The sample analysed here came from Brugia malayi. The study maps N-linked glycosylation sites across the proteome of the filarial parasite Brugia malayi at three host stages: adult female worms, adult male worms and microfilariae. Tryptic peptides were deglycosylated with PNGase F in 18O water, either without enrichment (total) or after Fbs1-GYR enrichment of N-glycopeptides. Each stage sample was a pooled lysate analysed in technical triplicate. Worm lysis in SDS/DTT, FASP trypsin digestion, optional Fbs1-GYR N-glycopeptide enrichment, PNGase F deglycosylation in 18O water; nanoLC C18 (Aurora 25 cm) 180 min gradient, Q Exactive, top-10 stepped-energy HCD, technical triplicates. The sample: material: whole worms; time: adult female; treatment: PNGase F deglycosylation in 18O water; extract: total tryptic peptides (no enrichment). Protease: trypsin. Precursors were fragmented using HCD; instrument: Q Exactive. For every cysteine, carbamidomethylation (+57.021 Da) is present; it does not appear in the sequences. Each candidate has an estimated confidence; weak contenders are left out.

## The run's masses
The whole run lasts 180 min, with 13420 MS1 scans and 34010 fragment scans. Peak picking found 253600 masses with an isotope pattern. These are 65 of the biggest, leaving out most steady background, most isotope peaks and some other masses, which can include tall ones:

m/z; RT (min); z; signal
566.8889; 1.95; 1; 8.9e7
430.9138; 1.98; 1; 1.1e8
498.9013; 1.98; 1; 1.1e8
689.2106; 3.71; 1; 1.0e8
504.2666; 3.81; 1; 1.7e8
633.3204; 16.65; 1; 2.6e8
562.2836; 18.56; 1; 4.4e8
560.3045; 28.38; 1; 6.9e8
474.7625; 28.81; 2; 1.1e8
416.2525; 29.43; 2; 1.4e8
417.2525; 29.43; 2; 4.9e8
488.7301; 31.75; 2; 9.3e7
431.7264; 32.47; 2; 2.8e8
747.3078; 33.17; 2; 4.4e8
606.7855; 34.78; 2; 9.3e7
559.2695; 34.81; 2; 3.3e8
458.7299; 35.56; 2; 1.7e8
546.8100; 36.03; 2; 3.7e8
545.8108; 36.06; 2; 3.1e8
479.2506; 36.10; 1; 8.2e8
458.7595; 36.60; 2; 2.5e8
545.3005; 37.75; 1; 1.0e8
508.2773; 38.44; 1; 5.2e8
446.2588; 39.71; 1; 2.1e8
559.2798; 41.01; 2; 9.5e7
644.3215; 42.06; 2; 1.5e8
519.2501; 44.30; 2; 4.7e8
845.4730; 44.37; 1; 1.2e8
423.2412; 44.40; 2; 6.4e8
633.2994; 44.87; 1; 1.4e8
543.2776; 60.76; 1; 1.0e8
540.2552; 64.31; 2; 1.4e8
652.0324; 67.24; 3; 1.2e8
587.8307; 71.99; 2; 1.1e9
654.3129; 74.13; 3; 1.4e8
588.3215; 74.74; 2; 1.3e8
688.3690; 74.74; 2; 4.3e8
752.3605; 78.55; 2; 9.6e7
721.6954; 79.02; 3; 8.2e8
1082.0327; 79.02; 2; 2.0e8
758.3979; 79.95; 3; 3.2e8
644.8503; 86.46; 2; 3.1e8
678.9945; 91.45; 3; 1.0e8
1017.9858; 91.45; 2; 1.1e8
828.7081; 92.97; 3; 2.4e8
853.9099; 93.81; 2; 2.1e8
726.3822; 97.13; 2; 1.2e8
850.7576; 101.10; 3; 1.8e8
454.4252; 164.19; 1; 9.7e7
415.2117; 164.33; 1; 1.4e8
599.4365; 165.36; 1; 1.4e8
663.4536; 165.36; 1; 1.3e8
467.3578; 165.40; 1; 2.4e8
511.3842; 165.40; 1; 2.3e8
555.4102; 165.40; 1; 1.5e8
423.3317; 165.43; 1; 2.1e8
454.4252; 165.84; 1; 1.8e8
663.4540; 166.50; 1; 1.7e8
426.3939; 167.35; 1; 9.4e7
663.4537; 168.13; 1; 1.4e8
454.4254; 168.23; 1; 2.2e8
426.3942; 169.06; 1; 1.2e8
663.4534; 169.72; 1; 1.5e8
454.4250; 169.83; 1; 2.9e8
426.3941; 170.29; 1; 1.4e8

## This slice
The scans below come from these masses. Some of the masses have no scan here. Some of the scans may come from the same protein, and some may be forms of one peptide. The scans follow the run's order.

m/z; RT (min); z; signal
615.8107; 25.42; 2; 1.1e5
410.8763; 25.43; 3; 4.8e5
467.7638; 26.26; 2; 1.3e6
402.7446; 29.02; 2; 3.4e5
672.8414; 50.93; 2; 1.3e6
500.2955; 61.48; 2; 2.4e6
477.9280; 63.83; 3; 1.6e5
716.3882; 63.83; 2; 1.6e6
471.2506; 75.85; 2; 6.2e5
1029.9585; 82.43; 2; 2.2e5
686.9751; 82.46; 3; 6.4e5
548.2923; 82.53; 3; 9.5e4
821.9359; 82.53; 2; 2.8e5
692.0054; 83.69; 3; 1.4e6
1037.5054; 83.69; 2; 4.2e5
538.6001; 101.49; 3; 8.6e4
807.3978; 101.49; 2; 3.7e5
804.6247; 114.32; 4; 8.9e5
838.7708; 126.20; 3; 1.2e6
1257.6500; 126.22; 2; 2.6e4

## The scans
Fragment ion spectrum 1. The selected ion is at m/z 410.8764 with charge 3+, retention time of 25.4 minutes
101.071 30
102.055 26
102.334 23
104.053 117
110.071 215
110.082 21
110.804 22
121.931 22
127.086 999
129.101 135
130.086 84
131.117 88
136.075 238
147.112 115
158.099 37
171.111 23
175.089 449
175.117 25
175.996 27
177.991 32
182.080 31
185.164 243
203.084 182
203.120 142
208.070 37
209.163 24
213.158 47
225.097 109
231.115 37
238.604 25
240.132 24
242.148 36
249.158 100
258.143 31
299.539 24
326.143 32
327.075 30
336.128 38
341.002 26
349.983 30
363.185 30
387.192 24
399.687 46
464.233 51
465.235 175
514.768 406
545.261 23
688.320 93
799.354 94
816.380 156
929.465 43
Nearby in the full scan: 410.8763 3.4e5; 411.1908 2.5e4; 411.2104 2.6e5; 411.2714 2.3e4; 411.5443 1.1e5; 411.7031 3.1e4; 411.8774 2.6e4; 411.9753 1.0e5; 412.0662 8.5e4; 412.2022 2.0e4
Candidates, best first:
1. AMVLQSHTSEK | 99%
Protein: T-complex protein 1 subunit delta (Bma-cct-4, A0A1I9G4C8)
Fragment ions: a2 = 175.089; y9^2 = 514.768; int VL-CO = 185.164; Imm-H = 110.071; b2 = 203.084; y8^2 = 465.235; y7 = 816.380; int MV-CO = 203.120; y1-H2O = 129.101; Imm-M = 104.053; y1 = 147.112; int SH = 225.097; y7-NH3 = 799.354; y6 = 688.320; y1-NH3 = 130.086; y4 = 464.233; int VL = 213.158; y7-H2O^2 = 399.687; y8 = 929.465; int MV = 231.115; int LQ = 242.148; int SHT = 326.143; y2-H2O = 258.143; Imm-Q = 101.071; y3 = 363.185; Imm-E = 102.055; y10^3 = 387.192

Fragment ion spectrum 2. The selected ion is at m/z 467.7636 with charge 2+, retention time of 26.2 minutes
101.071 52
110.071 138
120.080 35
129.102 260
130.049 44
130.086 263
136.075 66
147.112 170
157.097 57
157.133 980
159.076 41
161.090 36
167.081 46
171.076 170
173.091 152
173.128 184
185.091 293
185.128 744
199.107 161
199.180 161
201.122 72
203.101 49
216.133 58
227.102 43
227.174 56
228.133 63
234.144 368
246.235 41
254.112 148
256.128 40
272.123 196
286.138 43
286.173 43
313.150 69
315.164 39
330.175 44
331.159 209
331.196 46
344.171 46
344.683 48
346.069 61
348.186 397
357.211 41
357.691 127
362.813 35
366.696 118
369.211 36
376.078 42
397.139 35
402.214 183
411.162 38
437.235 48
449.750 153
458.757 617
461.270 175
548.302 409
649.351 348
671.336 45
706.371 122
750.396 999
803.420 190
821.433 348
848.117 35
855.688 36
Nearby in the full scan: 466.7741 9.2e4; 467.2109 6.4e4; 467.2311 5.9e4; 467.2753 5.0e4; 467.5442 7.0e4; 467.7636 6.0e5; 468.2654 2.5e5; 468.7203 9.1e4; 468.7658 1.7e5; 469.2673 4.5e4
Candidates, best first:
1. IATTSLNSK | 99%
Protein: T-complex protein 1 subunit delta (Bma-cct-4, A0A1I9G4C8)
Fragment ions: y7 = 750.396; a2 = 157.133; b2 = 185.128; p-H2O^2 = 458.757; y5 = 548.302; y3 = 348.186; y2 = 234.144; y6 = 649.351; y8 = 821.433; int TT-H2O = 185.091; y1-NH3 = 130.086; y1-H2O = 129.102; y3-NH3 = 331.159; y8-H2O = 803.420; int SL-CO = 173.128; y8-H2O^2 = 402.214; y4 = 461.270; y1 = 147.112; int AT = 173.091; y7-H2O^2 = 366.696; int SL = 201.122; int LN = 228.133; y2-H2O = 216.133; int TT = 203.101; y3-H2O = 330.175; b3 = 286.173; int SLN = 315.164; b4-H2O = 369.211

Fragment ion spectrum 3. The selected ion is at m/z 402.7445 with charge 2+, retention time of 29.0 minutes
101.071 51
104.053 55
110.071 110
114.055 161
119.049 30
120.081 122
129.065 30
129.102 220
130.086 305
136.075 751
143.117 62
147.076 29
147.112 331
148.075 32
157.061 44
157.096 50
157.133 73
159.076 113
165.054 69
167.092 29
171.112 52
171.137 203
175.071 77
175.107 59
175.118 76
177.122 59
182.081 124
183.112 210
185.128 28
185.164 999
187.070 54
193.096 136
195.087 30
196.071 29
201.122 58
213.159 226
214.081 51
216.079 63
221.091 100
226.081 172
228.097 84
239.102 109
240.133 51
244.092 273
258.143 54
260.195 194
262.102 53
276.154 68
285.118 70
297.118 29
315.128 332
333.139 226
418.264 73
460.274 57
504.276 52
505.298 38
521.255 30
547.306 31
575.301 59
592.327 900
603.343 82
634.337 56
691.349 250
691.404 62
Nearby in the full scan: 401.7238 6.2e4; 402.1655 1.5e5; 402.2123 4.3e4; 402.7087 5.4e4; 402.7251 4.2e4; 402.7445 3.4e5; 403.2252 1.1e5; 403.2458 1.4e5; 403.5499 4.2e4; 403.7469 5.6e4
Candidates, best first:
1. LVSSSAIK | 99%
Protein: T-complex protein 1 subunit delta (Bma-cct-4, A0A1I9G4C8)
Fragment ions: a2 = 185.164; y6 = 592.327; y1 = 147.112; y1-NH3 = 130.086; int SSS-H2O = 244.092; b2 = 213.159; int SSSA = 333.139; y1-H2O = 129.102; y2 = 260.195; y4 = 418.264; y6-NH3 = 575.301; y4-NH3^2 = 201.122; int SSS = 262.102; y5 = 505.298

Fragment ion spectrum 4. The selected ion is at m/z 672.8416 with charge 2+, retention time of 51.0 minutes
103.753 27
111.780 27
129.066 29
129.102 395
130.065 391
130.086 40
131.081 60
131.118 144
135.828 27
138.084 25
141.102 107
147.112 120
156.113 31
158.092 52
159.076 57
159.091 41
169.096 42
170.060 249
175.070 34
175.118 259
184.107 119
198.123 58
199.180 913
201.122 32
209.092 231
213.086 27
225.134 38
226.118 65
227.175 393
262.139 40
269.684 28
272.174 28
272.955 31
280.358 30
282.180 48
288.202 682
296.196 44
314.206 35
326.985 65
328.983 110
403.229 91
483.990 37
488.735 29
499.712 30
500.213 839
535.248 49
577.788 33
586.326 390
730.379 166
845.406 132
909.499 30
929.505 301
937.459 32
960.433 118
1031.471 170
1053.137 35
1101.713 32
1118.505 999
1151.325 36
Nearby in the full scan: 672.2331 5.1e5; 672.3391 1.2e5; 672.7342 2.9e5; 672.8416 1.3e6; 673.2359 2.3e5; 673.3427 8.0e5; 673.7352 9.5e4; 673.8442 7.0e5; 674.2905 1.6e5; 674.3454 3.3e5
Candidates, best first:
1. IISADDNNVDLR | 99%
Protein: T-complex protein 1 subunit delta (Bma-cct-4, A0A1I9G4C8)
Fragment ions: y10 = 1118.505; a2 = 199.180; y2 = 288.202; b2 = 227.175; y1 = 175.118; y9 = 1031.471; y6 = 730.379; y7 = 845.406; y8 = 960.433; y3 = 403.229; int SA-CO = 131.081; int SA = 159.076; y1-NH3 = 158.092; b3-H2O = 296.196; b3 = 314.206; int IS = 201.122

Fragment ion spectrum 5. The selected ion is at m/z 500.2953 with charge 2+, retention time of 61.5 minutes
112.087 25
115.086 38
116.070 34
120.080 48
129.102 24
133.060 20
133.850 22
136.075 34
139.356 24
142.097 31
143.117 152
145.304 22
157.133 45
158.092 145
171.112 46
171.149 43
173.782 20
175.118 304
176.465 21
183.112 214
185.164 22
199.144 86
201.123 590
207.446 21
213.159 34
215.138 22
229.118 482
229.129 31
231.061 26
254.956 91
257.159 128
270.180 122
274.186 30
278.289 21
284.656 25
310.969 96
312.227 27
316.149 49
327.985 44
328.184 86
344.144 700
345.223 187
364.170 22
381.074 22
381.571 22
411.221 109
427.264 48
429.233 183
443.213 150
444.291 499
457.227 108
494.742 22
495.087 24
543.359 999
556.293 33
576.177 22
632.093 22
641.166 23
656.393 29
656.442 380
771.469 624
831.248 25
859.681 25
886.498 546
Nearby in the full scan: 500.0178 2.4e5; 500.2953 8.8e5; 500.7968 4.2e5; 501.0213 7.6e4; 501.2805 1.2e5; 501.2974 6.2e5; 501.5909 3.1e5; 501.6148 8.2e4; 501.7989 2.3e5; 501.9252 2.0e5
Candidates, best first:
1. IDDIVVAVR | 99%
Protein: T-complex protein 1 subunit delta (Bma-cct-4, A0A1I9G4C8)
Fragment ions: y5 = 543.359; b3 = 344.144; y7 = 771.469; a2 = 201.123; y8 = 886.498; y4 = 444.291; b2 = 229.118; y6 = 656.442; y1 = 175.118; y3 = 345.223; a4 = 429.233; int VA-CO = 143.117; int DDIV = 443.213; y1-NH3 = 158.092; y2-NH3 = 257.159; int VVA = 270.180; b4 = 457.227; int VV = 199.144; int DIV = 328.184; a3 = 316.149; y4-NH3 = 427.264; int VA = 171.112; int VV-CO = 171.149; int IV = 213.159; b5 = 556.293; y2 = 274.186; int IVV = 312.227; int DD = 231.061; Imm-R-NH3 = 112.087; int IV-CO = 185.164

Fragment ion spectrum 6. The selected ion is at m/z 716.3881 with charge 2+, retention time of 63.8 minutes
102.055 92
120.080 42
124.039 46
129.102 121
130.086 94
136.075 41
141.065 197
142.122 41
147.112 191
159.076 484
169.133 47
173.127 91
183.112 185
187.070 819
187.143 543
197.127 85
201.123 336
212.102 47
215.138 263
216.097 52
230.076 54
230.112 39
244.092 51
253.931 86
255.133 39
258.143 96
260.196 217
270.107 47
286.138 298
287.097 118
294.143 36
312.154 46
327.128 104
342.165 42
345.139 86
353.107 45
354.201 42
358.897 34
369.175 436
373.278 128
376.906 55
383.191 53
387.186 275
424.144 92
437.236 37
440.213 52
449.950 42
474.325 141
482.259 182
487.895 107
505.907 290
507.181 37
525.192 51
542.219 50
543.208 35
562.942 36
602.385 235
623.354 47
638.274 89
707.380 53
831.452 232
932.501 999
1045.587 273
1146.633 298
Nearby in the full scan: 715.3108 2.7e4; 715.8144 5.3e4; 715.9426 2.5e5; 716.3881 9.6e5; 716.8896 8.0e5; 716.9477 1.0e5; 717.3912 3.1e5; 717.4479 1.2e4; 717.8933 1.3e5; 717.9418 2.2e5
Candidates, best first:
1. GEVTITNDGATILK | 99%
Protein: T-complex protein 1 subunit delta (Bma-cct-4, A0A1I9G4C8)
Fragment ions: y9 = 932.501; b2 = 187.070; int TI-CO = 187.143; a2 = 159.076; b4-H2O = 369.175; int VT = 201.123; b3 = 286.138; y11 = 1146.633; b4 = 387.186; y10 = 1045.587; int TI = 215.138; y6 = 602.385; y8 = 831.452; y2 = 260.196; y1 = 147.112; int VT-H2O = 183.112; b5-H2O = 482.259; y4 = 474.325; y3 = 373.278; y1-H2O = 129.102; int NDG = 287.097; a3 = 258.143; y1-NH3 = 130.086; Imm-E = 102.055; int VT-CO = 173.127; int DGAT = 345.139; int TI-H2O = 197.127; int ND = 230.076; p-H2O^2 = 707.380; int TN = 216.097; int DGA = 244.092; y12^2 = 623.354; int GAT-H2O = 212.102; int GAT = 230.112

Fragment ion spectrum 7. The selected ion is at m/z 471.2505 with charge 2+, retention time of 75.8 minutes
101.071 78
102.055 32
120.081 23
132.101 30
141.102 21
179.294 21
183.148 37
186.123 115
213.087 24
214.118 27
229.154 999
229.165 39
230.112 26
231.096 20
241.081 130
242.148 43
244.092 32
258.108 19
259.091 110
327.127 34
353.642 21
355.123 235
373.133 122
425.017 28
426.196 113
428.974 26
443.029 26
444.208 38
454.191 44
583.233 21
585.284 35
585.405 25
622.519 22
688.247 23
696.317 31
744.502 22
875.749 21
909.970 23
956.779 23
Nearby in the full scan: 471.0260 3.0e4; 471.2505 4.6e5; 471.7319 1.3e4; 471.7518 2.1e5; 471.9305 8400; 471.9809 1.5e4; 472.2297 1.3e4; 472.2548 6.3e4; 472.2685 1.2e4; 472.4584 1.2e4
Candidates, best first:
1. EENVLQPL | 98%
Protein: T-complex protein 1 subunit delta (Bma-cct-4, A0A1I9G4C8)
Fragment ions: y2 = 229.154; b3-H2O = 355.123; b2-H2O = 241.081; b3 = 373.133; int NV-CO = 186.123; b2 = 259.091; Imm-Q = 101.071; b4-H2O = 454.191; int LQ = 242.148; b5 = 585.284; a1 = 102.055; int EN = 244.092; b6-NH3 = 696.317; y1 = 132.101; int NV = 214.118; a2 = 231.096

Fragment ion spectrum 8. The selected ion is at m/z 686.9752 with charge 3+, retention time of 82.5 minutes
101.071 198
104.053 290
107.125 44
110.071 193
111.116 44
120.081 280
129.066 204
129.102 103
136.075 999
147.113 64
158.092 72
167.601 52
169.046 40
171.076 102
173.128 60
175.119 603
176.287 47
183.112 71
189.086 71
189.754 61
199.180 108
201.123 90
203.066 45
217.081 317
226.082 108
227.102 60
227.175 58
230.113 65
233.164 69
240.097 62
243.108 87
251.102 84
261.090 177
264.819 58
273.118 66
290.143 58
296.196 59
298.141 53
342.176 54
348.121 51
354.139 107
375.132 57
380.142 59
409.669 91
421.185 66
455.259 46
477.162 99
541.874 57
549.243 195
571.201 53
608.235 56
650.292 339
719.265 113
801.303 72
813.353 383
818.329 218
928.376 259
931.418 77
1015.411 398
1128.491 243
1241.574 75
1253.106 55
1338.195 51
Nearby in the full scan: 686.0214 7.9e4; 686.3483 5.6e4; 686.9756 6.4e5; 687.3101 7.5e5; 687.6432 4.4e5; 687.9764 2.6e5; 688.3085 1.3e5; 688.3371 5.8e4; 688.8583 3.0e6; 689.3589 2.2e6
Candidates, best first:
1. TDMENQVILSDYTQMDR | 99%
Protein: T-complex protein 1 subunit delta (Bma-cct-4, A0A1I9G4C8)
Fragment ions: Imm-Y = 136.075; y1 = 175.119; y8 = 1015.411; y6 = 813.353; y5 = 650.292; b2 = 217.081; Imm-M = 104.053; y7 = 928.376; y9 = 1128.491; b7 = 818.329; Imm-Q = 101.071; y4 = 549.243; int ME = 261.090; b6 = 719.265; int IL-CO = 199.180; b4 = 477.162; int LS = 201.123; int NQ = 243.108; b8 = 931.418; y10 = 1241.574; b7-NH3 = 801.303; y1-NH3 = 158.092; a2 = 189.086; int LS-H2O = 183.112; y2-NH3 = 273.118; y3 = 421.185; int TQ = 230.113; int LS-CO = 173.128; int DYT = 380.142; int IL = 227.175; y2 = 290.143; int MEN = 375.132; int NQV = 342.176; b3 = 348.121; int NQVI = 455.259; int SD = 203.066

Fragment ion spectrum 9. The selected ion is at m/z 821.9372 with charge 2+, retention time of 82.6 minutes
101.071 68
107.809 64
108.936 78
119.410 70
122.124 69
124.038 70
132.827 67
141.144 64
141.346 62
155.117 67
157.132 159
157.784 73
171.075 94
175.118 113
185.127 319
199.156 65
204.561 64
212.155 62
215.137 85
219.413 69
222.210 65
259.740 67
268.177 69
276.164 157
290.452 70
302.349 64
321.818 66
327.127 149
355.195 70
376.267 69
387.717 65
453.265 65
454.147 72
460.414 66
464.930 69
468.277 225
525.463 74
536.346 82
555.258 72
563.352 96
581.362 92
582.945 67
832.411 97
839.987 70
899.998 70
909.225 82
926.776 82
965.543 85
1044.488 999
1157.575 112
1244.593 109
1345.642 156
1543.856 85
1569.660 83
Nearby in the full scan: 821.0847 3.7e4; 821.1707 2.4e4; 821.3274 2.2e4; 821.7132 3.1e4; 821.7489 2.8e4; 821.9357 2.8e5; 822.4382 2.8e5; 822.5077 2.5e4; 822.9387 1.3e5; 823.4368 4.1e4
Candidates, best first:
1. ALITSLPDNIAEETR | 99%
Protein: Mitochondrial proton/calcium exchanger protein (bma-letm-1, A0A0H5S117)
Fragment ions: y9 = 1044.488; b2 = 185.127; b5-H2O = 468.277; a2 = 157.132; y2 = 276.164; y12 = 1345.642; int PDN = 327.127; y1 = 175.118; y10 = 1157.575; y11 = 1244.593; y7 = 832.411; b6-H2O = 581.362; int IT = 215.137

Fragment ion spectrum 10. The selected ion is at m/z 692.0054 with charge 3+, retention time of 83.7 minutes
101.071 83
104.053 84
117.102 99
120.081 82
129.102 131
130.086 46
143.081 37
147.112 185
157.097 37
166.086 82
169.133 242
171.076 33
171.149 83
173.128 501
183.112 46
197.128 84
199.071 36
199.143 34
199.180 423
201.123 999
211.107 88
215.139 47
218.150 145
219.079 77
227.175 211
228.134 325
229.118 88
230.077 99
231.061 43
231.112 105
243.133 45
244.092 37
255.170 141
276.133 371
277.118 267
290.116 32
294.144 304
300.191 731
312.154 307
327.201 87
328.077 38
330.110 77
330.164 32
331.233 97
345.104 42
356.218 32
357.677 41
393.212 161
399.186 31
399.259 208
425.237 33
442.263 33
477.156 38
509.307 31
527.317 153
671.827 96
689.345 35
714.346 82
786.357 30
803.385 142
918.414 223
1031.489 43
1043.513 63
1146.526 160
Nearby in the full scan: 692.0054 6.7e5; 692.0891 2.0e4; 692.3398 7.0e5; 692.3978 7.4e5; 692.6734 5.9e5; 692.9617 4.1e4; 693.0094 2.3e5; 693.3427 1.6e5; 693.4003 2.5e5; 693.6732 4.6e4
Candidates, best first:
1. ILESMASPVDLDNDDQLAK | 99%
Protein: T-complex protein 1 subunit delta (Bma-cct-4, A0A1I9G4C8)
Fragment ions: y2-NH3 = 201.123; a2 = 199.180; int PVD = 312.154; y8 = 918.414; b2 = 227.175; y1 = 147.112; y10 = 1146.526; y2 = 218.150; y7 = 803.385; y1-H2O = 129.102; y3 = 331.233; y12^2 = 671.827; Imm-M = 104.053; Imm-Q = 101.071; b7-H2O = 714.346; b10 = 1043.513; y1-NH3 = 130.086; y9 = 1031.489; int DND = 345.104; y6 = 689.345; b4-H2O = 425.237; y4-NH3 = 442.263; b3 = 356.218; int SMA = 290.116; int LES = 330.164; int SPVD = 399.186; y7-NH3 = 786.357

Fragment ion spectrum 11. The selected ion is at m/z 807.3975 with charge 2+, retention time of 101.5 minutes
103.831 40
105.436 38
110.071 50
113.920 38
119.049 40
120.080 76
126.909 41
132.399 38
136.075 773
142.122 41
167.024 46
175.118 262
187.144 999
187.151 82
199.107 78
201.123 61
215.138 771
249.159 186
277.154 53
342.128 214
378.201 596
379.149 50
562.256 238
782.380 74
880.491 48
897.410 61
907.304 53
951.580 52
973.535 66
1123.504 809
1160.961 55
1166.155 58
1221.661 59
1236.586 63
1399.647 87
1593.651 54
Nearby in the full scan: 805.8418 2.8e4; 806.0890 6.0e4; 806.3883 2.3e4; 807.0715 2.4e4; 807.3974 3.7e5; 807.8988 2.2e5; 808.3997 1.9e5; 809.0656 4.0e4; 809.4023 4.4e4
Candidates, best first:
1. TIYLPEDITFMDR | 99%
Protein: Mitochondrial proton/calcium exchanger protein (bma-letm-1, A0A0H5S117)
Fragment ions: a2 = 187.144; y9 = 1123.504; Imm-Y = 136.075; b2 = 215.138; b3 = 378.201; y1 = 175.118; y9^2 = 562.256; int PED = 342.128; int IY-CO = 249.159; y11 = 1399.647; Imm-F = 120.080; y6 = 782.380; y10 = 1236.586; y7 = 897.410; int IY = 277.154

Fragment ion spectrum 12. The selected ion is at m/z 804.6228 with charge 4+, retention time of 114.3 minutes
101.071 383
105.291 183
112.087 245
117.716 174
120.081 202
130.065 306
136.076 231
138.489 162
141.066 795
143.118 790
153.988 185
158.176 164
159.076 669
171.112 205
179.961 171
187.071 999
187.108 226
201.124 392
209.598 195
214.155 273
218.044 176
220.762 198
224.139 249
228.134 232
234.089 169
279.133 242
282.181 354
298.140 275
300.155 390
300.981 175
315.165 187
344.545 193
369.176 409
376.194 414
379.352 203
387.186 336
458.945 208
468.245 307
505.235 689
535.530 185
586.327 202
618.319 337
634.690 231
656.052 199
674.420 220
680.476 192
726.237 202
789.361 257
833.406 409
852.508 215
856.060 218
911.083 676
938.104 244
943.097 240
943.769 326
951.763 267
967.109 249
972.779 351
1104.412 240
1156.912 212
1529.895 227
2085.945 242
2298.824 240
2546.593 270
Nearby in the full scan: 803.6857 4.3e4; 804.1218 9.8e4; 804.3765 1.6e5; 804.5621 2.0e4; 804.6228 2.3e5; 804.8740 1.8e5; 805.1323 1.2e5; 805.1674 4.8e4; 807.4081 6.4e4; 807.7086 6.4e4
Candidates, best first: unassigned

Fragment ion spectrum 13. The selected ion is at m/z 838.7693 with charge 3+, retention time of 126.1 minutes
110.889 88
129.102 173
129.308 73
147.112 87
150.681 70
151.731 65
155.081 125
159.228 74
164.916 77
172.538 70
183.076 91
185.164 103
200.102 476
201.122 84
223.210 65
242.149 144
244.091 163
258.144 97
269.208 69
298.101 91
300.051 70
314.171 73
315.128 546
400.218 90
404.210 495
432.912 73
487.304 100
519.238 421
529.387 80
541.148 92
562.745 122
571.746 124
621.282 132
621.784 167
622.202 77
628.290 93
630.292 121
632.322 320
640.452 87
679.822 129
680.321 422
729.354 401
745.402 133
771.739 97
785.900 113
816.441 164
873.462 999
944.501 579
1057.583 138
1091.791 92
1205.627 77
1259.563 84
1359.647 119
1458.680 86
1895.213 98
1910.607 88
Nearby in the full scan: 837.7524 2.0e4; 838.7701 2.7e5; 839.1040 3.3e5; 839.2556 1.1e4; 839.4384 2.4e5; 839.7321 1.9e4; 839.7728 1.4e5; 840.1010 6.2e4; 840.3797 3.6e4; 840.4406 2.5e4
Candidates, best first:
1. AQDIEAGDGTTTVVVIAGALLDGAEK | 99%
Protein: T-complex protein 1 subunit delta (Bma-cct-4, A0A1I9G4C8)
Fragment ions: y9 = 873.462; y10 = 944.501; b3 = 315.128; y4 = 404.210; b2 = 200.102; y5 = 519.238; y6 = 632.322; y1-H2O = 129.102; y8 = 816.441; int QD = 244.091; int IAG = 242.149; y11 = 1057.583; y7 = 745.402; y2-H2O = 258.144; b6 = 628.290; b2-NH3 = 183.076; b3-NH3 = 298.101; y1 = 147.112; b13 = 1259.563; int TV = 201.122; int IEA = 314.171

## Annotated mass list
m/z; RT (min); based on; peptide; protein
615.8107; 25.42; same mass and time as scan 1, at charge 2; AMVLQSHTSEK; Bma-cct-4
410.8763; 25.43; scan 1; AMVLQSHTSEK; Bma-cct-4
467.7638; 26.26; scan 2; IATTSLNSK; Bma-cct-4
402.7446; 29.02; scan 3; LVSSSAIK; Bma-cct-4
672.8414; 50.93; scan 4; IISADDNNVDLR; Bma-cct-4
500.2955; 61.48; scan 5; IDDIVVAVR; Bma-cct-4
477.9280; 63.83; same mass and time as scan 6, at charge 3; GEVTITNDGATILK; Bma-cct-4
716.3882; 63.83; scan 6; GEVTITNDGATILK; Bma-cct-4
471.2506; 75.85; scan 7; EENVLQPL; Bma-cct-4
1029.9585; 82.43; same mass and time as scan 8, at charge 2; TDMENQVILSDYTQMDR; Bma-cct-4
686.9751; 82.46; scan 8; TDMENQVILSDYTQMDR; Bma-cct-4
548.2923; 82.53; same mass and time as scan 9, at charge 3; ALITSLPDNIAEETR; bma-letm-1
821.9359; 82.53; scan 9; ALITSLPDNIAEETR; bma-letm-1
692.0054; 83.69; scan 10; ILESMASPVDLDNDDQLAK; Bma-cct-4
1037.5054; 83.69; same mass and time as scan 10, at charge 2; ILESMASPVDLDNDDQLAK; Bma-cct-4
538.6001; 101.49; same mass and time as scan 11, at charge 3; TIYLPEDITFMDR; bma-letm-1
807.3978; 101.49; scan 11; TIYLPEDITFMDR; bma-letm-1
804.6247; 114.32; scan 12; unlabelled; -
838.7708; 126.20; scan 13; AQDIEAGDGTTTVVVIAGALLDGAEK; Bma-cct-4
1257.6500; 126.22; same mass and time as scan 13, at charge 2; AQDIEAGDGTTTVVVIAGALLDGAEK; Bma-cct-4

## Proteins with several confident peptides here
- Scans 1, 2, 3, 4, 5, 6, 7, 8, 10 and 13: 10 peptides of T-complex protein 1 subunit delta (Bma-cct-4, A0A1I9G4C8). These scans cover residues 4-14, 62-75, 93-118, 143-170, 190-201, 254-270, 501-516 and 528-536 of its 536 residues.
- Scans 9 and 11: 2 peptides of Mitochondrial proton/calcium exchanger protein (bma-letm-1, A0A0H5S117). These scans cover residues 369-381 and 384-398 of its 751 residues.